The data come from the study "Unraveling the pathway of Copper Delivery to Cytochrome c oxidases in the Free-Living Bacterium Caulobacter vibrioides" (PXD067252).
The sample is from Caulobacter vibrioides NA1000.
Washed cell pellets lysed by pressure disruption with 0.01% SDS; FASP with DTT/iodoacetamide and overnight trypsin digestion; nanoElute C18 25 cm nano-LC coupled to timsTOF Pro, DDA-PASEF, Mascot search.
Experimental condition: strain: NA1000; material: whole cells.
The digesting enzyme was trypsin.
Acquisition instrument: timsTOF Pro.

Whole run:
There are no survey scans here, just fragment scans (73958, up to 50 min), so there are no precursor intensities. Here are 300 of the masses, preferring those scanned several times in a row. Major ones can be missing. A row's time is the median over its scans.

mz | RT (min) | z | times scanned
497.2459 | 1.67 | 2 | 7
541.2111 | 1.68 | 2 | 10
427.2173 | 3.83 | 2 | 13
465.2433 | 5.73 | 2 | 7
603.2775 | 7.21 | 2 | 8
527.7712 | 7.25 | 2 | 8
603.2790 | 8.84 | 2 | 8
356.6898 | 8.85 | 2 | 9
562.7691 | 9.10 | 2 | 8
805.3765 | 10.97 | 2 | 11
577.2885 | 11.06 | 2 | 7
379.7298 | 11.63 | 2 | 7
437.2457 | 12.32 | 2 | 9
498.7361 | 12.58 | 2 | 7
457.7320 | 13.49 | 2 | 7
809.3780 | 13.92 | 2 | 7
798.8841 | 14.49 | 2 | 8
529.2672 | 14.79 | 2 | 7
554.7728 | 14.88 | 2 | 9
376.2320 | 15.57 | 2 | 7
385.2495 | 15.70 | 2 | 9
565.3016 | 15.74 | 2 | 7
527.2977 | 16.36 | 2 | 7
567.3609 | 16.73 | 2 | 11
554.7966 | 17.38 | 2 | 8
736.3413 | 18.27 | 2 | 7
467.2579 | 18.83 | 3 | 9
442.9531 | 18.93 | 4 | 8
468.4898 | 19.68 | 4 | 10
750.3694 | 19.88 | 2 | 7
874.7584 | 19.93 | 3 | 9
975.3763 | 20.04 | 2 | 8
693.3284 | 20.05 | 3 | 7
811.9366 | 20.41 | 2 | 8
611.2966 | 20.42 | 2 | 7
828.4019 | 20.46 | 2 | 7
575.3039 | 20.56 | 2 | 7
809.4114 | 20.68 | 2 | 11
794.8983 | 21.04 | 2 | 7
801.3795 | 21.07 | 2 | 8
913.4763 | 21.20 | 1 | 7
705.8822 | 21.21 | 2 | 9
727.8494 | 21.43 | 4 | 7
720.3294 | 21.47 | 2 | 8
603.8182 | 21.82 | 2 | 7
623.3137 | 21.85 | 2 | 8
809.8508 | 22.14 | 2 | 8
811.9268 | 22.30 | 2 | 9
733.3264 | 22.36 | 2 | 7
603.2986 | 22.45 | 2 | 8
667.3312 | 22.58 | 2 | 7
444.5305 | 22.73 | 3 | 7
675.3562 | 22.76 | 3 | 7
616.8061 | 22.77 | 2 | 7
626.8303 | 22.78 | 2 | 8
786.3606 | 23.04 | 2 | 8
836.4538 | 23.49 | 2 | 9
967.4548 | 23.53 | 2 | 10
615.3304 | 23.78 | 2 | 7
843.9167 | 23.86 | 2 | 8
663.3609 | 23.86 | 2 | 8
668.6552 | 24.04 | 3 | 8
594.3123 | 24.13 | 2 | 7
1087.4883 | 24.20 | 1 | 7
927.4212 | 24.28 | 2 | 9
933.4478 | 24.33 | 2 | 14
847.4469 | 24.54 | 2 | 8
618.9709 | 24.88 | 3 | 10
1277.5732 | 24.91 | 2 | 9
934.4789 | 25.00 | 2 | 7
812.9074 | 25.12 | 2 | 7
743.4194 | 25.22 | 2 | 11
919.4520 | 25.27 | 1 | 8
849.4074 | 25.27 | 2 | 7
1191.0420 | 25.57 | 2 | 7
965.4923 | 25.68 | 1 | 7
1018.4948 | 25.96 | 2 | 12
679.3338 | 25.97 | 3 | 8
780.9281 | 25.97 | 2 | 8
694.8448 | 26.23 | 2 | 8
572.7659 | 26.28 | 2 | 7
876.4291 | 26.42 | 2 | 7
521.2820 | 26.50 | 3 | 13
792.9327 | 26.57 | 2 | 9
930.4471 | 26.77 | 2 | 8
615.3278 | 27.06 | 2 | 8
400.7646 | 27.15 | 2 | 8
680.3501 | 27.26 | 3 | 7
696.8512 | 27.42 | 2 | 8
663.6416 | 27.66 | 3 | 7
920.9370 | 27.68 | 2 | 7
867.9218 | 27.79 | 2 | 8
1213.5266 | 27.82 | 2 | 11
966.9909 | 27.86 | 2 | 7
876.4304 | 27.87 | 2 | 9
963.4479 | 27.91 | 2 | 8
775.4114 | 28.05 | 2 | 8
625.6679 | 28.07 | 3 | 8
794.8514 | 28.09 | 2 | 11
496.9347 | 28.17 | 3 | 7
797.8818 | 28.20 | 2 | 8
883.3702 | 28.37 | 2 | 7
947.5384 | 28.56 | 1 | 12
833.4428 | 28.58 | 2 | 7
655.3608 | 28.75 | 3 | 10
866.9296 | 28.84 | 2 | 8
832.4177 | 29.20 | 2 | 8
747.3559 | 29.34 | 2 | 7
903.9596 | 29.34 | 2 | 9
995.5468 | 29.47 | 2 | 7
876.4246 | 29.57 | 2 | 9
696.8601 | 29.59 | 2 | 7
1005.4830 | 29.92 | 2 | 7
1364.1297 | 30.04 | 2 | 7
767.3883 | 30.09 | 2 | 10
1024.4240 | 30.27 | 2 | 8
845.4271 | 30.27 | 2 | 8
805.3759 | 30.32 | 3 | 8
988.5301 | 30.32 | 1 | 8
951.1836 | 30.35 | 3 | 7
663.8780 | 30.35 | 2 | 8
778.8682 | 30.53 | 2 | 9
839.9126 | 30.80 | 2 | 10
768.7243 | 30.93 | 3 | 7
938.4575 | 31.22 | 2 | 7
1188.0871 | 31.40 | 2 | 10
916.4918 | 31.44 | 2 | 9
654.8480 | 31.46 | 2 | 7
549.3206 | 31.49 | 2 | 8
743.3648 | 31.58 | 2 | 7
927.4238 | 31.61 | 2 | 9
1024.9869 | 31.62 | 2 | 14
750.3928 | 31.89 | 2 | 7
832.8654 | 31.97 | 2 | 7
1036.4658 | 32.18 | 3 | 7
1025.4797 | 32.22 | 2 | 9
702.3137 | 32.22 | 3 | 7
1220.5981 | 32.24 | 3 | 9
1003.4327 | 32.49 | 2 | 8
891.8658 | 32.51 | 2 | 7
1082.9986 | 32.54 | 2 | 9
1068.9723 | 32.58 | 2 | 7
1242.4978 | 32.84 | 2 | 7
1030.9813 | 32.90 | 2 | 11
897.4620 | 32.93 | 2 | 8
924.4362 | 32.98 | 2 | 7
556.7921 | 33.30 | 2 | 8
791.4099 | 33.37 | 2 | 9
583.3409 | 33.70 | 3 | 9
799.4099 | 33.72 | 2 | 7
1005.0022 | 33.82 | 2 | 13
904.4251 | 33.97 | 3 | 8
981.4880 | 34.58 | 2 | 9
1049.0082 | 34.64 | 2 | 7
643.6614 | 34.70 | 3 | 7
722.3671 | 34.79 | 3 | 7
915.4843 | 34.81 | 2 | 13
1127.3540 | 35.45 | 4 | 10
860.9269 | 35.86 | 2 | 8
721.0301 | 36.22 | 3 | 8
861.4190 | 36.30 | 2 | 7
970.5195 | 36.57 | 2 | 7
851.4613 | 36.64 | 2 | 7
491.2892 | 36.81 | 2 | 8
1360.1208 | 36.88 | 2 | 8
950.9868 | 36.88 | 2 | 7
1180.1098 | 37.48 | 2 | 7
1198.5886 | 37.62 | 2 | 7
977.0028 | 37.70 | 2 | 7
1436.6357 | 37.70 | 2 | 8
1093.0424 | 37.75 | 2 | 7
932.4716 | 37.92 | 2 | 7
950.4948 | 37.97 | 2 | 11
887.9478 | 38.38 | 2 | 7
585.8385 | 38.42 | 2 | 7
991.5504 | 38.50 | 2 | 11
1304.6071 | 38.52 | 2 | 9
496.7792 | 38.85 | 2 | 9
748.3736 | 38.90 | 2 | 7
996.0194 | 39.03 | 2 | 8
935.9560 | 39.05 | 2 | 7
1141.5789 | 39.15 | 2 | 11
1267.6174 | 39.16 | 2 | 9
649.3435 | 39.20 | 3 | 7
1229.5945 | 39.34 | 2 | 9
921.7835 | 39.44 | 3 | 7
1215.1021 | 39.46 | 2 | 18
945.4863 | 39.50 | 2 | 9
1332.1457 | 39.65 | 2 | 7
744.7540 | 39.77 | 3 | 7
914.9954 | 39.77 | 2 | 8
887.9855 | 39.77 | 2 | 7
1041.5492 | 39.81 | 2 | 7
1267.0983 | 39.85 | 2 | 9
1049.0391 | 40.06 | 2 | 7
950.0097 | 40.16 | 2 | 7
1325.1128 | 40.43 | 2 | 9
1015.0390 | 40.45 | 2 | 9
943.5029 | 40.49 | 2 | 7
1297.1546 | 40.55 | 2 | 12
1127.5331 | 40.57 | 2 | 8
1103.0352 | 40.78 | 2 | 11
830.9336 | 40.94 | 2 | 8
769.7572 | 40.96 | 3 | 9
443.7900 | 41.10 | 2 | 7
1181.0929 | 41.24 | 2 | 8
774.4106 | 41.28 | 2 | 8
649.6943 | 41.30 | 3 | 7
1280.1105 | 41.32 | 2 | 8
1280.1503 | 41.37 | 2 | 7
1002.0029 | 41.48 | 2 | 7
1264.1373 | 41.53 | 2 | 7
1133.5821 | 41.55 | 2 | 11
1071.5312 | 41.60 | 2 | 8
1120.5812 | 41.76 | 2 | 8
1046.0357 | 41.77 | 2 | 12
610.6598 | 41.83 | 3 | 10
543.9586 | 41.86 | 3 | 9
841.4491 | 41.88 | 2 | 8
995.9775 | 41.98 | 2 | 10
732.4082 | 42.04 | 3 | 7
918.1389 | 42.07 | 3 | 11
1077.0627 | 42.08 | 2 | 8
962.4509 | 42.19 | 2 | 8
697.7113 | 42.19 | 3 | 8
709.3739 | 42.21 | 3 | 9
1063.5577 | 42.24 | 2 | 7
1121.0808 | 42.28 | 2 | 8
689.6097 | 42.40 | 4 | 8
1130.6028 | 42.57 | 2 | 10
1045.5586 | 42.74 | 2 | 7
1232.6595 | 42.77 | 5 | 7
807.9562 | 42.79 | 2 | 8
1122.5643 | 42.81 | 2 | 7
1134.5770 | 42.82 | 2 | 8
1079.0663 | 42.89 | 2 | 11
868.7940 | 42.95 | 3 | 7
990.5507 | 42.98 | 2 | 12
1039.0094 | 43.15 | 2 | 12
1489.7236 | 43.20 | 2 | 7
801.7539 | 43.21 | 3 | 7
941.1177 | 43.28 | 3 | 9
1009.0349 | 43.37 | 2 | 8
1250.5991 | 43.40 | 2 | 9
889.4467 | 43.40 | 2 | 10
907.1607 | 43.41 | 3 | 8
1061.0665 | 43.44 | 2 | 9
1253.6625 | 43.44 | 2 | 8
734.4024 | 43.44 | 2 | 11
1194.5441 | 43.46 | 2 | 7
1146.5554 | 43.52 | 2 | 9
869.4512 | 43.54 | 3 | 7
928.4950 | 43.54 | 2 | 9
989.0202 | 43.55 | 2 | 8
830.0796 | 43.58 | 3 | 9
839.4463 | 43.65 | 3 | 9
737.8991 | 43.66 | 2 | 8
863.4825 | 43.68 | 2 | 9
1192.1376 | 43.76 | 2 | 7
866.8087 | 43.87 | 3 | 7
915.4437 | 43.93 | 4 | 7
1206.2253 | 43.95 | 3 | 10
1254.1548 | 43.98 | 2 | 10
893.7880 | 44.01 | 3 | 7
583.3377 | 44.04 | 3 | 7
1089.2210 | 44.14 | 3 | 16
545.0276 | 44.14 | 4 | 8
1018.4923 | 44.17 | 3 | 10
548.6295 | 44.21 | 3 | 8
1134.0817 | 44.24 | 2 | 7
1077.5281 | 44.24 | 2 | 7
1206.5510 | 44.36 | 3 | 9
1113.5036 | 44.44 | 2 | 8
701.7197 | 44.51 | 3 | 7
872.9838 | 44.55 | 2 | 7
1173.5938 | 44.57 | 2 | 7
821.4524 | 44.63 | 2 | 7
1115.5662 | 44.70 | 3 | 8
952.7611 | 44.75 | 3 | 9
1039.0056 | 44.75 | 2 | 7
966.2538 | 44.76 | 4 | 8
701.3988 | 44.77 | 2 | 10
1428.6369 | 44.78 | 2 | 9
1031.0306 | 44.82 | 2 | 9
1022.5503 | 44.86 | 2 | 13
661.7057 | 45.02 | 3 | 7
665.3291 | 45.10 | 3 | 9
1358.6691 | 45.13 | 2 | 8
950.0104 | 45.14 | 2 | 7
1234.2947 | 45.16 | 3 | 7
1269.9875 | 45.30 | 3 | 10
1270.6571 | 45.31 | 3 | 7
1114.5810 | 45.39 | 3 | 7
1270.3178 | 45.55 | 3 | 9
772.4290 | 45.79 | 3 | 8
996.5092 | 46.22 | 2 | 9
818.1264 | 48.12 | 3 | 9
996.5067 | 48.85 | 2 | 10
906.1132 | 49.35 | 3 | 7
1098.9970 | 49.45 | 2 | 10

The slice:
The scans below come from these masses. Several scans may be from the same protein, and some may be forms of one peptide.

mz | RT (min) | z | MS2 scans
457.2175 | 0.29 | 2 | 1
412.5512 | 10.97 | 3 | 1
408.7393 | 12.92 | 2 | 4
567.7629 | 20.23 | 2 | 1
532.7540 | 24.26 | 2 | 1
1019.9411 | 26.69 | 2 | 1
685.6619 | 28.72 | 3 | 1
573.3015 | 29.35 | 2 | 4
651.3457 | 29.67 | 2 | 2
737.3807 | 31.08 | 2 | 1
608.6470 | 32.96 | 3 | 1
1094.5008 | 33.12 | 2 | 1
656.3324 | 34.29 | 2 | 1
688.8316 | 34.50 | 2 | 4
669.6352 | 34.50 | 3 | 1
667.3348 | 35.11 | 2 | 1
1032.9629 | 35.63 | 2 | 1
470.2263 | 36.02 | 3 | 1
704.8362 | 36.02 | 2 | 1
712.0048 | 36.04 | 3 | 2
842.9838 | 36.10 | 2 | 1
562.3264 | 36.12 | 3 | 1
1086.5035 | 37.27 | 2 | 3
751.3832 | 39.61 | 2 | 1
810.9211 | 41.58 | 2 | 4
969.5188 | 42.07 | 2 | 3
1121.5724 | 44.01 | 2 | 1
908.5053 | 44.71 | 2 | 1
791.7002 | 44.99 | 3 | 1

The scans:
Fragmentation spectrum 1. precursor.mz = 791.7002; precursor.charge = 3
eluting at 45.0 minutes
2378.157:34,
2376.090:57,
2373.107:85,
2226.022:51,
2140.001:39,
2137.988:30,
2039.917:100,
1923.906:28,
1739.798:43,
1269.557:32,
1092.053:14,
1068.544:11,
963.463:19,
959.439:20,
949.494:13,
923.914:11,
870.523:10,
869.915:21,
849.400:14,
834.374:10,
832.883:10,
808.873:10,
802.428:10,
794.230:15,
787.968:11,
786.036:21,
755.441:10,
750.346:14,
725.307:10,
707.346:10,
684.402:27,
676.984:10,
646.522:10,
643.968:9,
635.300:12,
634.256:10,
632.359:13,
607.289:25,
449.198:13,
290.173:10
Best candidate: FSVDWWNTLHQGSSTFFADK, 90%
Matched peaks: 449.198: b4; 635.300: b10-17^2; 786.036: p-17^3; 869.915: y15^2; 959.439: y9; 1269.557: b10-17; 2039.917: y17; 2226.022: y19

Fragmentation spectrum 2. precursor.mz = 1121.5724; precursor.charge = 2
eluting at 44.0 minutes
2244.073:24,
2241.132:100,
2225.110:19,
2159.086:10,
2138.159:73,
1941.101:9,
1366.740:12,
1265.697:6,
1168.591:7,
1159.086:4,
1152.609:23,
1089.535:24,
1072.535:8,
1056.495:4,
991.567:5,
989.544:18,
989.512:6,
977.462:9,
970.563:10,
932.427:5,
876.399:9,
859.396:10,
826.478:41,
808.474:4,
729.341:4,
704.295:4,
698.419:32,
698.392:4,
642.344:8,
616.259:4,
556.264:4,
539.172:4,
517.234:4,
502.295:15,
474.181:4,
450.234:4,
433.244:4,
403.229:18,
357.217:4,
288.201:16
Best candidate: AALTENEFTLYYQPVVDIR, 99%
Matched peaks: 288.201: y2; 357.217: b4; 403.229: y3; 474.181: internal TENE; 502.295: y4; 698.419: y6; 729.341: b7; 808.474: y7-18; 826.478: y7; 859.396: b8-17; 876.399: b8; 977.462: b9; 989.544: y8; 1072.535: b10-18; 1152.609: y9; 1265.697: y10; 1366.740: y11

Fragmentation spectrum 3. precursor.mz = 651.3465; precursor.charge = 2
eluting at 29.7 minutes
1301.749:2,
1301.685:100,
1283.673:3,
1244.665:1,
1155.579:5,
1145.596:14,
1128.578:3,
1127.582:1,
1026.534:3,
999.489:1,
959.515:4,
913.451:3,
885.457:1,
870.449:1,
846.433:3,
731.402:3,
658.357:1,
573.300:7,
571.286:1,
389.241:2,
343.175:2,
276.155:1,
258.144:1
Best candidate: GVWLDRGELEK, 99%
Matched peaks: 258.144: y2-18; 276.155: y2; 343.175: b3; 389.241: y3; 571.286: b5; 573.300: y9^2; 731.402: y6; 846.433: y7; 885.457: a8; 913.451: b8; 959.515: y8; 1026.534: b9; 1127.582: y9-18; 1128.578: y9-17; 1145.596: y9; 1155.579: b10; 1244.665: y10; 1301.685: p

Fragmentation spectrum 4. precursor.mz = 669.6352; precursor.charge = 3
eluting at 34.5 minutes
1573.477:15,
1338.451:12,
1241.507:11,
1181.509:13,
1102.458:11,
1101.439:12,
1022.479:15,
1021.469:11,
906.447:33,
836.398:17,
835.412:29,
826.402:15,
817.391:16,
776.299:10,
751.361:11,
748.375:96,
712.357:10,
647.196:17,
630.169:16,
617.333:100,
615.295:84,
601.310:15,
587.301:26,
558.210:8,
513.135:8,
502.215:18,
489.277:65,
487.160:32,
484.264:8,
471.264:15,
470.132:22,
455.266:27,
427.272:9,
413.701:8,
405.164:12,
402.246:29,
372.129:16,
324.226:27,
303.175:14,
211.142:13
Best candidate: PLLMC[Carbamidomethyl]PNC[Carbamidomethyl]DASMQSVQR, 99%
Matched peaks: 211.142: b2; 303.175: y2; 324.226: b3; 402.246: y3; 405.164: internal LMC[Carbamidomethyl]; 427.272: a4; 455.266: b4; 471.264: y4-18; 487.160: internal PNC[Carbamidomethyl]D; 489.277: y4; 502.215: internal LMC[Carbamidomethyl]P; 587.301: a5; 615.295: b5; 617.333: y5; 712.357: b6; 748.375: y6; 817.391: y7-18; 826.402: b7; 835.412: y7; 906.447: y8; 1021.469: y9; 1101.439: b9; 1181.509: y10; 1241.507: b11-18

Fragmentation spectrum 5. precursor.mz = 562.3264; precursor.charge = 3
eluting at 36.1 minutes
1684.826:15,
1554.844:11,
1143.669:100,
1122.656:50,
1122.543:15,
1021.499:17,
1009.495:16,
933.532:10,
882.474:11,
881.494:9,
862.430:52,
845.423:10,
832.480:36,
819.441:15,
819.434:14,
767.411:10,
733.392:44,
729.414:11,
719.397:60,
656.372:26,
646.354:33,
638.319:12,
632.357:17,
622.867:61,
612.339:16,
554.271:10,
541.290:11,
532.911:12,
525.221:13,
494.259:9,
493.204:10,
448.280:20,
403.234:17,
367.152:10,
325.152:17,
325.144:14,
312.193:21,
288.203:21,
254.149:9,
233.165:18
Best candidate: LNGGVTPLTLSSELKR, 90%
Matched peaks: 325.152: b4-17; 622.867: y11^2; 632.357: y5; 719.397: y6; 729.414: y14^2; 832.480: y7; 933.532: y8; 1143.669: y10; 1554.844: y15-17

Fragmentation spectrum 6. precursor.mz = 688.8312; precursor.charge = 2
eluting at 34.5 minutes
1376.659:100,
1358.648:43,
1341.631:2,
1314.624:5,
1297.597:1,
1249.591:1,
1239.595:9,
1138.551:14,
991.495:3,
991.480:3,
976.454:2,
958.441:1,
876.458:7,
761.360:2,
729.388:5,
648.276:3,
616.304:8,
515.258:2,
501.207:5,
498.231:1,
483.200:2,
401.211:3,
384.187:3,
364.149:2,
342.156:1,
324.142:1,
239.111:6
Best candidate: HTFDFLTNPER, 99%
Matched peaks: 239.111: b2; 364.149: internal TFD; 384.187: y3-17; 401.211: y3; 483.200: b4-18; 498.231: y4-17; 501.207: b4; 515.258: y4; 616.304: y5; 648.276: b5; 729.388: y6; 761.360: b6; 876.458: y7; 958.441: b8-18; 976.454: b8; 991.480: y8; 1138.551: y9; 1239.595: y10; 1376.659: p

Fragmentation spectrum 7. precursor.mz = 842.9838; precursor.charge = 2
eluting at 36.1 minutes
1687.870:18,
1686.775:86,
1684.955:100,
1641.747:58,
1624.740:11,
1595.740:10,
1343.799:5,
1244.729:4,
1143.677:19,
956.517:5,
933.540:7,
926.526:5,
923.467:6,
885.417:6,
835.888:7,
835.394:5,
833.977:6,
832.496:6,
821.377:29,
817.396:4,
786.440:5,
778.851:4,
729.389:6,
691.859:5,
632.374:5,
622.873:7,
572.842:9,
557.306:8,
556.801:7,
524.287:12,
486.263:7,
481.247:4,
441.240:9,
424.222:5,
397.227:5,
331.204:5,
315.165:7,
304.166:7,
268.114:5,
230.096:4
Same neutral mass as scan 5, in a different charge state and at about the same time. Shared peaks include that scan's y7, y8, y10 and y11^2.
Best candidate: LNGGVTPLTLSSELKR, 90%
Matched peaks: 424.222: b5-17; 441.240: b5; 524.287: b6-18; 622.873: y11^2; 632.374: y5; 786.440: y15^2; 832.496: y7; 833.977: p-18^2; 933.540: y8; 1143.677: y10; 1244.729: y11; 1343.799: y12; 1684.955: p

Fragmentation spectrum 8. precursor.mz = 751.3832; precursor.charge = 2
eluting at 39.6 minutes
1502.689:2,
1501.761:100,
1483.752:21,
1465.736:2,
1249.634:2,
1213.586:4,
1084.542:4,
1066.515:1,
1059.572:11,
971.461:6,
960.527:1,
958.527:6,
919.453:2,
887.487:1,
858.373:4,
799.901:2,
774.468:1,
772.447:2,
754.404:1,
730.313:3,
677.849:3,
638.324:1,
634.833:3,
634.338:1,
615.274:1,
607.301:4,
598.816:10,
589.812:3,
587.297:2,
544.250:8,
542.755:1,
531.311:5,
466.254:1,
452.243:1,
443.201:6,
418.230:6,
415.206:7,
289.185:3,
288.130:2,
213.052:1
Best candidate: unassigned

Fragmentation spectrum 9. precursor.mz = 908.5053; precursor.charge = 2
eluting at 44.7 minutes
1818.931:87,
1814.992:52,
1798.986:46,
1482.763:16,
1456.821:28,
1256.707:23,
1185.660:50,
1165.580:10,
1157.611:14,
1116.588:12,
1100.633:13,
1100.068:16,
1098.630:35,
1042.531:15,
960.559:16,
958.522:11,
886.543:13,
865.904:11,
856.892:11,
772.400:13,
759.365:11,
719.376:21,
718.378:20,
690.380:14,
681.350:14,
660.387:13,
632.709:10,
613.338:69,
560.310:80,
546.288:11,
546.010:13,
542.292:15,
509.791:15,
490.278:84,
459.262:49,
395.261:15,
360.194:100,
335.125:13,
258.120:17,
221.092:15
Best candidate: M[Oxidation]VIVTASPDLIVAPFAR, 99%
Matched peaks: 360.194: b3; 459.262: b4; 490.278: y4; 542.292: b5-18; 560.310: b5; 613.338: b6-18; 660.387: y6; 690.380: a7; 718.378: b7; 886.543: y8; 1098.630: y10; 1185.660: y11; 1256.707: y12; 1456.821: y14

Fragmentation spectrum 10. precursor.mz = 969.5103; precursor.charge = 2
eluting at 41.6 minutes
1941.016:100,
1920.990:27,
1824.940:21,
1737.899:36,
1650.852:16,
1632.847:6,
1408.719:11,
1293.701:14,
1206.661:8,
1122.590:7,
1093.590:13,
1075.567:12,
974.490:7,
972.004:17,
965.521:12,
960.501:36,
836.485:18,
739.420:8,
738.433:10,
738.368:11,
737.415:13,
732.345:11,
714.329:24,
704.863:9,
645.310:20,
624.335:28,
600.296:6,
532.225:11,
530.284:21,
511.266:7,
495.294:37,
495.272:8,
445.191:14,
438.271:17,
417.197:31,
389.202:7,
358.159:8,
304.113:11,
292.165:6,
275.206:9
Best candidate: no reliable match

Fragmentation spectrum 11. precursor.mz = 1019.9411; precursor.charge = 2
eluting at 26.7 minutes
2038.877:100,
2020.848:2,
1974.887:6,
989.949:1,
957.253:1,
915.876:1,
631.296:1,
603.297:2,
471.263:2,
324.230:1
Best candidate: PLLM[Oxidation]C[Carbamidomethyl]PNC[Carbamidomethyl]DASM[Oxidation]QSVQR, 60%
Matched peaks: 324.230: b3; 471.263: b4; 603.297: a5; 631.296: b5; 2038.877: p

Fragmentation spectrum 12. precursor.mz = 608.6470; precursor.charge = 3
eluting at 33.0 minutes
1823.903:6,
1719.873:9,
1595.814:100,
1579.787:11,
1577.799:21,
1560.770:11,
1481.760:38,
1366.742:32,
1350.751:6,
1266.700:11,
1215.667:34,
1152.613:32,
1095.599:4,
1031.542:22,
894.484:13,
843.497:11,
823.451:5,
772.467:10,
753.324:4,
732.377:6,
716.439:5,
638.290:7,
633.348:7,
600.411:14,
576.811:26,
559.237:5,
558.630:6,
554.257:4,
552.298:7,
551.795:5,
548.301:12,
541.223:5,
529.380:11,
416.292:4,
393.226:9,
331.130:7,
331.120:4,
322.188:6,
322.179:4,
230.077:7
Best candidate: DINDTLGHDAGDALLKR, 99%
Matched peaks: 230.077: internal ND; 416.292: y3; 529.380: y4; 541.223: b5-18; 548.301: y10^2; 559.237: b5; 576.811: y11^2; 600.411: y5; 633.348: y12^2; 732.377: y14-18^2; 772.467: y7; 843.497: y8; 1095.599: y10; 1152.613: y11; 1366.742: y13; 1481.760: y14; 1577.799: y15-18; 1595.814: y15

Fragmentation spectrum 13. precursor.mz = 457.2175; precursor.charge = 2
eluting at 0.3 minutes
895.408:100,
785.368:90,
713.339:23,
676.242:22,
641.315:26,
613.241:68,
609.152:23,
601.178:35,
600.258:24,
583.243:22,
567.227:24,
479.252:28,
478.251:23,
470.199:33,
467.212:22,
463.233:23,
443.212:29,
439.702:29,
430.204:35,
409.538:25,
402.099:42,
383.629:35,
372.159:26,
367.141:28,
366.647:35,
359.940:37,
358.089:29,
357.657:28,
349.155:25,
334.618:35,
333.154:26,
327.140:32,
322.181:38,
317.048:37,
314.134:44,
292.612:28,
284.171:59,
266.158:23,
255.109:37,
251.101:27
Best candidate: QGSYGHHK, 99%
Matched peaks: 255.109: b3-18; 284.171: y2; 478.251: y4; 613.241: b6-17; 641.315: y5; 785.368: y7

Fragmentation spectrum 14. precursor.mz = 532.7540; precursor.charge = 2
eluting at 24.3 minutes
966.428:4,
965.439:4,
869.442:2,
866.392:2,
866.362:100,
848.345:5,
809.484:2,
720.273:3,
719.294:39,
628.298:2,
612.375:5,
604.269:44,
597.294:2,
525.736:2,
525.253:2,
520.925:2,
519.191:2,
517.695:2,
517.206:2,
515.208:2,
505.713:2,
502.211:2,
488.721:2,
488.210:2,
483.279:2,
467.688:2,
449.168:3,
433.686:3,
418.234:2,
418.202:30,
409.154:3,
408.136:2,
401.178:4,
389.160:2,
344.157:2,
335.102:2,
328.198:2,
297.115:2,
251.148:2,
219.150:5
Best candidate: VVFDADGADR, 99%
Matched peaks: 328.198: b3-18; 344.157: y3-17; 401.178: y4-17; 418.202: y4; 433.686: y8^2; 449.168: internal FDAD; 604.269: y6; 719.294: y7; 848.345: y8-18; 866.362: y8; 965.439: y9

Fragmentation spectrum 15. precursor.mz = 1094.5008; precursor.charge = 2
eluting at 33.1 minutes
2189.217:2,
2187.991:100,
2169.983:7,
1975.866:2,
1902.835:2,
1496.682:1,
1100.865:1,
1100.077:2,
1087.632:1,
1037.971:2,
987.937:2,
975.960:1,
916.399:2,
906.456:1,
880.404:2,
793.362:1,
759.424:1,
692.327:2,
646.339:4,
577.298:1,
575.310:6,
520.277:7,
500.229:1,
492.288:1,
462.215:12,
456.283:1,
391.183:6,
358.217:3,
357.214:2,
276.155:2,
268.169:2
Best candidate: LTAAYGDTSGDTEM[Oxidation]LAIADEK, 99%
Matched peaks: 268.169: b3-18; 276.155: y2; 357.214: b4; 391.183: y3; 462.215: y4; 520.277: b5; 575.310: y5; 577.298: b6; 646.339: y6; 692.327: b7; 759.424: y7; 793.362: b8; 880.404: b9; 906.456: y8; 916.399: y17^2; 1037.971: y20^2; 1496.682: y14; 1902.835: y18; 2187.991: p

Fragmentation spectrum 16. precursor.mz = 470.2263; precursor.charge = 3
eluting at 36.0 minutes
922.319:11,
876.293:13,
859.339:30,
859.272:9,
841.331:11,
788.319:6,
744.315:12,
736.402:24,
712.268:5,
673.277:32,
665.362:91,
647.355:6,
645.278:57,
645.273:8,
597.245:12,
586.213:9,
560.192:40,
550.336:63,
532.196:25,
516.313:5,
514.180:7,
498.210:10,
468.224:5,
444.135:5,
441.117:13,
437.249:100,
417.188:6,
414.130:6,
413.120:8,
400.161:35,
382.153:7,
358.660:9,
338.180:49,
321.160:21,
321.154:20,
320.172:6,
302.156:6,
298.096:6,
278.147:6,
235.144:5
Best candidate: FDHC[Carbamidomethyl]LADLVYR, 99%
Matched peaks: 298.096: internal HC[Carbamidomethyl]; 320.172: y2-18; 321.154: y2-17; 338.180: y2; 382.153: b3-18; 400.161: b3; 437.249: y3; 532.196: a4; 550.336: y4; 560.192: b4; 645.278: a5; 647.355: y5-18; 665.362: y5; 673.277: b5; 736.402: y6; 744.315: b6; 841.331: b7-18; 859.339: b7

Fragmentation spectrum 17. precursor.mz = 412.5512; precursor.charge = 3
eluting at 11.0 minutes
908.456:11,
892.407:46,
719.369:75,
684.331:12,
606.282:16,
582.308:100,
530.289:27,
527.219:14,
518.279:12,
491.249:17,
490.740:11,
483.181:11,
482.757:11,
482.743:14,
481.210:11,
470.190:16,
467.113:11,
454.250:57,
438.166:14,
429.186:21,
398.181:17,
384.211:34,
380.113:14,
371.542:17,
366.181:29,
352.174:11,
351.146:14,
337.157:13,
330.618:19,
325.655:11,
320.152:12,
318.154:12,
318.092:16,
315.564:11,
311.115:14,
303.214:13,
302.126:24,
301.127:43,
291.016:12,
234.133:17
Best candidate: GAKPYHQAHAR, 90%
Matched peaks: 366.181: y3-17; 398.181: internal PYH; 429.186: internal YHQ; 454.250: y4; 582.308: y5; 719.369: y6

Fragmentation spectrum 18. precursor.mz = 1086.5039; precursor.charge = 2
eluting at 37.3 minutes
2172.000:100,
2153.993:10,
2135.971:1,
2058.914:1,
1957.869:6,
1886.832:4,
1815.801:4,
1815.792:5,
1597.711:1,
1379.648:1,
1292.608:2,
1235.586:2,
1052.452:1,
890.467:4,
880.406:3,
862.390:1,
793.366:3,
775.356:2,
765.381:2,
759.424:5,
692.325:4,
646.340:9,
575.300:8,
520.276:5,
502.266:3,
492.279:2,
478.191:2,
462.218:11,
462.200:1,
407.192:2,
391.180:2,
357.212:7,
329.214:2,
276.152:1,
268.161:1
Against scan 15, this peptide measures about 15.99 Da lighter. The peaks in common include that scan's b8, b9, y2, y3, y4, y5, y6 and y7. Moved by the same mass: that scan's y8 to 890.467, y18 to 1886.832.
Best candidate: LTAAYGDTSGDTEMLAIADEK, 99%
Matched peaks: 268.161: b3-18; 276.152: y2; 357.212: b4; 391.180: y3; 407.192: internal TAAY; 462.218: y4; 492.279: a5; 502.266: b5-18; 520.276: b5; 575.300: y5; 646.340: y6; 692.325: b7; 759.424: y7; 765.381: a8; 775.356: b8-18; 793.366: b8; 862.390: b9-18; 880.406: b9; 890.467: y8; 1052.452: b11; 1235.586: y11; 1292.608: y12; 1379.648: y13; 1597.711: b16; 1815.792: y17; 1886.832: y18; 1957.869: y19; 2058.914: y20; 2172.000: p

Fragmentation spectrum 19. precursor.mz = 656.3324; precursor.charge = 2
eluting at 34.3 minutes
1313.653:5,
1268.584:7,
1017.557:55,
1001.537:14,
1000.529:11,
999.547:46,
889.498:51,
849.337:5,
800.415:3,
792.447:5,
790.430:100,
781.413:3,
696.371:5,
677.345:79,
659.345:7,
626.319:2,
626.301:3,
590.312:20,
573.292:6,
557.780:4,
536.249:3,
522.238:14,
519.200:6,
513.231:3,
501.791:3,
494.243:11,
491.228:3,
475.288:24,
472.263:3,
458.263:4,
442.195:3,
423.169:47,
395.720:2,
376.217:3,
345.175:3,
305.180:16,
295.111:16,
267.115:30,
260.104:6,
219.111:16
Best candidate: YMQVLSDGLSAK, 99%
Matched peaks: 260.104: internal MQ; 267.115: a2; 295.111: b2; 305.180: y3; 395.720: y8^2; 423.169: b3; 458.263: y5-17; 475.288: y5; 494.243: a4; 522.238: b4; 573.292: y6-17; 590.312: y6; 677.345: y7; 790.430: y8; 889.498: y9; 999.547: y10-18; 1000.529: y10-17; 1017.557: y10

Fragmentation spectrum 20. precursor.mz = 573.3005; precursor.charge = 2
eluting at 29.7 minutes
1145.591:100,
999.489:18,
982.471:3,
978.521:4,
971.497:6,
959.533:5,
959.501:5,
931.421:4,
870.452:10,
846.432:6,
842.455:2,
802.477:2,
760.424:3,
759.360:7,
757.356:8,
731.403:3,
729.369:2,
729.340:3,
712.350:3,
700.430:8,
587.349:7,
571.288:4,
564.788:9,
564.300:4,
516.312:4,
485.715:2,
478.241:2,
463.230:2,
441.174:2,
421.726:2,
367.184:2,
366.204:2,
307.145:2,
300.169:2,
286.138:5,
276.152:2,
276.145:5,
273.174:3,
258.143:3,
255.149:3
Relative to scan 3, this peptide measures about 156.09 Da lighter. Recurring here: that scan's y2, y6, y7 and y8. Shifted by that mass: that scan's b8 to 757.356 (b6 here), b9 to 870.452 (b7 here), b10 to 999.489 (b8 here).
Best candidate: WLDRGELEK, 99%
Matched peaks: 258.143: y2-18; 276.152: y2; 300.169: b2; 366.204: y6^2; 564.300: p-18^2; 564.788: p-17^2; 571.288: b4; 729.369: a6; 731.403: y6; 757.356: b6; 846.432: y7; 870.452: b7; 959.501: y8; 982.471: b8-17; 999.489: b8; 1145.591: p

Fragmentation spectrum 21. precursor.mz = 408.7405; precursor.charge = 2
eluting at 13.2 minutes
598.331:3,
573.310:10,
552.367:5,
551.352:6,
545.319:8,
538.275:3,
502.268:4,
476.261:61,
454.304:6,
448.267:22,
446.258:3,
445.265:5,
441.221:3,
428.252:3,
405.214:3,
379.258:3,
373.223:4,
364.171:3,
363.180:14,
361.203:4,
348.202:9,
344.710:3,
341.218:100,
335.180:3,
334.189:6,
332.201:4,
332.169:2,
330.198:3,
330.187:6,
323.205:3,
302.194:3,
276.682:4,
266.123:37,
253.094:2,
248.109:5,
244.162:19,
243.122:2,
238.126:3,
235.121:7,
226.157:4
Best candidate: LQVLMGR, 35%
Matched peaks: 323.205: b3-18; 341.218: b3; 363.180: y3; 454.304: b4; 476.261: y4

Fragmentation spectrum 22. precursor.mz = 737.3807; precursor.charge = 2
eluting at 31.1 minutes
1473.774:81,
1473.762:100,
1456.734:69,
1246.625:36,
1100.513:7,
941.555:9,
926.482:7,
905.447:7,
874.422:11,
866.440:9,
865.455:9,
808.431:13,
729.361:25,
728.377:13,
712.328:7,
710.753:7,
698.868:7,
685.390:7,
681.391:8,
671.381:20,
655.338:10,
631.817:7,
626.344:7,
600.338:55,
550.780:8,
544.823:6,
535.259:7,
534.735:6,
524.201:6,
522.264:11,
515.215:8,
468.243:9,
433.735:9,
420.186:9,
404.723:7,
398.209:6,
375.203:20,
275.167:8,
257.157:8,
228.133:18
Best candidate: QVFFSGHAPDLQK, 99%
Matched peaks: 228.133: b2; 275.167: y2; 375.203: b3; 404.723: y7^2; 522.264: b4; 600.338: y5; 671.381: y6; 728.377: p-18^2; 808.431: y7; 865.455: y8; 874.422: b8; 1246.625: y11

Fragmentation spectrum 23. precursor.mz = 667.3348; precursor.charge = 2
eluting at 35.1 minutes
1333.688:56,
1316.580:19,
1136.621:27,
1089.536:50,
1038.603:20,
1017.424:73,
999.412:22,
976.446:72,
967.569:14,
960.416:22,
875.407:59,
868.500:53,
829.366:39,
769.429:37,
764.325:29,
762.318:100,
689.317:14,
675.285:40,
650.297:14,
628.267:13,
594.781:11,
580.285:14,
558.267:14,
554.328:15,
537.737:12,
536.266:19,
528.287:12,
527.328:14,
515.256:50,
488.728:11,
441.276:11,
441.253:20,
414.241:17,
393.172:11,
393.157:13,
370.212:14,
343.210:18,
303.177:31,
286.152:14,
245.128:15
Best candidate: MILTLSC[Carbamidomethyl]PDQR, 99%
Matched peaks: 245.128: b2; 286.152: y2-17; 303.177: y2; 441.253: b4-18; 488.728: y8^2; 515.256: y4; 536.266: y9-18^2; 554.328: b5-18; 675.285: y5; 762.318: y6; 875.407: y7; 976.446: y8; 1089.536: y9

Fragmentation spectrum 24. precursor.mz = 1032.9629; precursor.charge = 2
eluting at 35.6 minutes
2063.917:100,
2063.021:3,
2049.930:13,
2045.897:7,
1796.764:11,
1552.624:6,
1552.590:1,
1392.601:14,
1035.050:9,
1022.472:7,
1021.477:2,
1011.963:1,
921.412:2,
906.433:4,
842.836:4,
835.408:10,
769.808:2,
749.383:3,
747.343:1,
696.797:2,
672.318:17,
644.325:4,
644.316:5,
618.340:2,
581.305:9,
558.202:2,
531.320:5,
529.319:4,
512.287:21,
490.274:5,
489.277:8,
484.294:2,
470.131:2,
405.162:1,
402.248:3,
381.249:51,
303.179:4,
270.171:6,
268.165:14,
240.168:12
Against scan 4, the neutral mass is about 58.03 Da heavier. The peaks in common include scan 4's y2, y3, y4, y7, y8 and y9.
Best candidate: [Acetyl]-PLLM[Oxidation]C[Carbamidomethyl]PNC[Carbamidomethyl]DASMQSVQR, 90%
Matched peaks: 303.179: y2; 402.248: y3; 489.277: y4; 696.797: y12^2; 835.408: y7; 906.433: y8; 1021.477: y9; 1392.601: y12; 1552.624: y13

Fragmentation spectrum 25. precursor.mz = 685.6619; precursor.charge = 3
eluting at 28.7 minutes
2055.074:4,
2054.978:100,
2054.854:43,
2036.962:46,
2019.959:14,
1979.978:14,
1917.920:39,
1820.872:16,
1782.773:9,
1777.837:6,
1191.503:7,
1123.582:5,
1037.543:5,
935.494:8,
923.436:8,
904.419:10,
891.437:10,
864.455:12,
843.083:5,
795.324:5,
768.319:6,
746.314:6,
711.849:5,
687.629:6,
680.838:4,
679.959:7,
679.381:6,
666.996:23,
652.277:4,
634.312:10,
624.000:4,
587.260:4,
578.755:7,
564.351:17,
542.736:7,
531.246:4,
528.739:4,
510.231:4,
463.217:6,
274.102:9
Best candidate: HPAITDC[Carbamidomethyl]HSTAGAGDYLLR, 90%
Matched peaks: 510.231: b9^2; 564.351: y4; 587.260: b11-18^2; 679.381: y5; 746.314: b15^2; 864.455: y8; 935.494: y9; 1123.582: y11; 1191.503: b11; 1820.872: y17; 1917.920: y18; 2054.978: p

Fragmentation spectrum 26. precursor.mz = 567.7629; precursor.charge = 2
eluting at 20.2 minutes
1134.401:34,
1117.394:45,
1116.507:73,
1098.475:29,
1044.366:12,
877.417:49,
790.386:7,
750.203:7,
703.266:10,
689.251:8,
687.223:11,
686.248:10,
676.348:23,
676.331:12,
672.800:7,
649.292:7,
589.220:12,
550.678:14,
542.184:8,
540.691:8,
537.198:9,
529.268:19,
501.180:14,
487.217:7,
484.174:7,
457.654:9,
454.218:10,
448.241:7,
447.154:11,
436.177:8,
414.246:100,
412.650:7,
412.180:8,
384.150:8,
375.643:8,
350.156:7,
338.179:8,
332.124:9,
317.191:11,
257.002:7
Best candidate: QESNFDPAAR, 99%
Matched peaks: 317.191: y3; 414.246: y4; 529.268: y5; 589.220: b5-17; 676.348: y6; 703.266: b6-18; 790.386: y7; 877.417: y8

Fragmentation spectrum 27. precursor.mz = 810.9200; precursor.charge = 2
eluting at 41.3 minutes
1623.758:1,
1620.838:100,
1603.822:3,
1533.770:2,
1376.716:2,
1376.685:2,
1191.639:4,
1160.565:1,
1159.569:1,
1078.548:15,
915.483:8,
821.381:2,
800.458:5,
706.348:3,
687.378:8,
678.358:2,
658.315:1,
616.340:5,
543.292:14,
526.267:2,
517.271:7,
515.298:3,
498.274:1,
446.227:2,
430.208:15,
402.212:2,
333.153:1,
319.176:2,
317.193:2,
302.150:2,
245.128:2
Best candidate: PFGQIYDLAVAEAAR, 99%
Matched peaks: 245.128: b2; 302.150: b3; 317.193: y3; 333.153: internal FGQ; 402.212: a4; 430.208: b4; 515.298: a5; 517.271: y5; 526.267: b5-17; 543.292: b5; 616.340: y6; 678.358: a6; 687.378: y7; 706.348: b6; 800.458: y8; 821.381: b7; 915.483: y9; 1078.548: y10; 1191.639: y11; 1376.716: y13; 1620.838: p

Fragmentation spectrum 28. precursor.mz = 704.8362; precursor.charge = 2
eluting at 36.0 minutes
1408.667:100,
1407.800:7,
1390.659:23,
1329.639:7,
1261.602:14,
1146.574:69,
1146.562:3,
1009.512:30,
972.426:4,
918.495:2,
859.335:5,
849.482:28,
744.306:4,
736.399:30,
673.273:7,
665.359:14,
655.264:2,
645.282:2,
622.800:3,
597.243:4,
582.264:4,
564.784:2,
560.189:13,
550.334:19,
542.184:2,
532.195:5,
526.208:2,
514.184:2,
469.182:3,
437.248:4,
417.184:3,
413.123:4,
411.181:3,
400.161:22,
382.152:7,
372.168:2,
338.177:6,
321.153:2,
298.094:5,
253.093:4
Same neutral mass as scan 16, in a different charge state and at about the same time. The peaks in common include that scan's b5, b6, b7, y2, y3, y4, y5 and y6.
Best candidate: FDHC[Carbamidomethyl]LADLVYR, 99%
Matched peaks: 253.093: internal DH; 298.094: internal HC[Carbamidomethyl]; 321.153: y2-17; 338.177: y2; 372.168: a3; 382.152: b3-18; 400.161: b3; 411.181: internal HC[Carbamidomethyl]L; 413.123: internal DHC[Carbamidomethyl]; 437.248: y3; 526.208: internal DHC[Carbamidomethyl]L; 532.195: a4; 542.184: b4-18; 550.334: y4; 560.189: b4; 564.784: y9-18^2; 622.800: y10-17^2; 645.282: a5; 655.264: b5-18; 665.359: y5; 673.273: b5; 736.399: y6; 744.306: b6; 849.482: y7; 859.335: b7; 972.426: b8; 1009.512: y8; 1146.574: y9; 1261.602: y10; 1408.667: p

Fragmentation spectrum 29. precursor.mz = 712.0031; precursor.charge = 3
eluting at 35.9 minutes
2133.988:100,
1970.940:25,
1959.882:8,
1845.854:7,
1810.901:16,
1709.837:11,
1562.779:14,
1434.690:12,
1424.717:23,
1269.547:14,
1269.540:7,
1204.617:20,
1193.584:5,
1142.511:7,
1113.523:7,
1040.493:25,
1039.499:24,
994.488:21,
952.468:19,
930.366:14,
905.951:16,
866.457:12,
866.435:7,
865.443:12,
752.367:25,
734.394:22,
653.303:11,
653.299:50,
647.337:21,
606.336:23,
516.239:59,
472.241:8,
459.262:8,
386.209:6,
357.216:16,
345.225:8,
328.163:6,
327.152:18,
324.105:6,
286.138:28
Best candidate: YC[Carbamidomethyl]TFKDDPLEIVHPEDR, 99%
Matched peaks: 324.105: b2; 327.152: y5^2; 516.239: y4; 653.299: y5; 752.367: y6; 865.443: y7; 905.951: y15^2; 930.366: b7; 994.488: y8; 1204.617: y10; 1269.547: b10; 1434.690: y12; 1562.779: y13; 1709.837: y14; 1810.901: y15; 1959.882: b16; 1970.940: y16; 2133.988: p
Probable second peptide in the scan: LGDVSSMQFNGLR (2+), giving 286.138: b3; 345.225: y3; 472.241: b5; 606.336: y5; 734.394: y6; 952.468: y8; 1039.499: y9

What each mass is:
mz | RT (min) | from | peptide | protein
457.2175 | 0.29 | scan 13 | QGSYGHHK | Zn finger TFIIB-family transcription factor (A0A0H3CCI4)
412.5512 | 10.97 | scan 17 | GAKPYHQAHAR | purU
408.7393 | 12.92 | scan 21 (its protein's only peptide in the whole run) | LQVLMGR (only a guess) | NUDIX hydrolase (A0A258CNS3), if the peptide is right (rests on one peptide)
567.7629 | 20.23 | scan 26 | QESNFDPAAR | sdpA
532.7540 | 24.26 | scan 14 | VVFDADGADR | purU
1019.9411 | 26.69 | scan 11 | PLLM[Oxidation]C[Carbamidomethyl]PNC[Carbamidomethyl]DASM[Oxidation]QSVQR (uncertain) | Zn finger TFIIB-family transcription factor (A0A0H3CCI4), if the peptide is right
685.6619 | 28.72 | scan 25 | HPAITDC[Carbamidomethyl]HSTAGAGDYLLR | AsnC-family transcriptional regulator (A0A0H3CB46)
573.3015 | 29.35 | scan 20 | WLDRGELEK | Zn finger TFIIB-family transcription factor (A0A0H3CCI4)
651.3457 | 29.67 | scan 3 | GVWLDRGELEK | Zn finger TFIIB-family transcription factor (A0A0H3CCI4)
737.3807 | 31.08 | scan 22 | QVFFSGHAPDLQK | PAS-family GGDEF/EAL protein (A0A0H3C5D0)
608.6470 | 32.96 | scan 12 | DINDTLGHDAGDALLKR | PAS-family GGDEF/EAL protein (A0A0H3C5D0)
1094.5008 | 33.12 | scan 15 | LTAAYGDTSGDTEM[Oxidation]LAIADEK | cicA
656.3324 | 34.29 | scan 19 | YMQVLSDGLSAK | purU
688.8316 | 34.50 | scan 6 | HTFDFLTNPER | ccmC
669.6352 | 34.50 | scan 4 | PLLMC[Carbamidomethyl]PNC[Carbamidomethyl]DASMQSVQR | Zn finger TFIIB-family transcription factor (A0A0H3CCI4)
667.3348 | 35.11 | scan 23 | MILTLSC[Carbamidomethyl]PDQR | purU
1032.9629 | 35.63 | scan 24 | [Acetyl]-PLLM[Oxidation]C[Carbamidomethyl]PNC[Carbamidomethyl]DASMQSVQR | Zn finger TFIIB-family transcription factor (A0A0H3CCI4)
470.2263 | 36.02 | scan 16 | FDHC[Carbamidomethyl]LADLVYR | purU
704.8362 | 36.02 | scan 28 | FDHC[Carbamidomethyl]LADLVYR | purU
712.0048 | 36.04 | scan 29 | YC[Carbamidomethyl]TFKDDPLEIVHPEDR | PAS-family GGDEF/EAL protein (A0A0H3C5D0)
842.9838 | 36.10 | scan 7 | LNGGVTPLTLSSELKR | sdpA
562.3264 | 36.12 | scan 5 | LNGGVTPLTLSSELKR | sdpA
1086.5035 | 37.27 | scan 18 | LTAAYGDTSGDTEMLAIADEK | cicA
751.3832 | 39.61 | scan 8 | no label | -
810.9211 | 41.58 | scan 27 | PFGQIYDLAVAEAAR | HAD superfamily sugar phosphatase (A0A0H3C7P2)
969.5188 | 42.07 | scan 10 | no label | -
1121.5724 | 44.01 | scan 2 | AALTENEFTLYYQPVVDIR | PAS-family GGDEF/EAL protein (A0A0H3C5D0)
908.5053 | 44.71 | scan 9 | M[Oxidation]VIVTASPDLIVAPFAR | cicA
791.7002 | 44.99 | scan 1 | FSVDWWNTLHQGSSTFFADK | ccmC

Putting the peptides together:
- Scans 1 and 6: 2 peptides of Heme exporter protein C (ccmC, A0A0H3CD74). These scans cover residues 5-15 and 176-195 of its 247 residues.
- Scans 2, 12, 22 and 29: 4 peptides of PAS-family GGDEF/EAL protein (CCNA_00692, A0A0H3C5D0). These scans cover residues 171-200, 314-330 and 451-469 of its 694 residues.
- Scans 3, 4, 13, 20 and 24: 4 peptides of Zn finger TFIIB-family transcription factor (CCNA_02595, A0A0H3CCI4). These scans cover residues 2-18, 31-41 and 88-95 of its 106 residues. Scan 11 may belong here too.
- Scans 5, 7 and 26: 2 peptides of Soluble lytic murein transglycosylase SdpA (sdpA, A0A0H3C7P1). These scans cover residues 538-547 and 665-680 of its 699 residues.
- Scans 9, 15 and 18: 2 peptides of Protein CicA (cicA, B8GX15). These scans cover residues 128-144 and 192-212 of its 222 residues.
- Scans 14, 16, 17, 19, 23 and 28: 5 peptides of Formyltetrahydrofolate deformylase (purU, A0A0H3CE68). These scans cover residues 1-11, 46-55, 91-101, 167-178 and 196-206 of its 280 residues.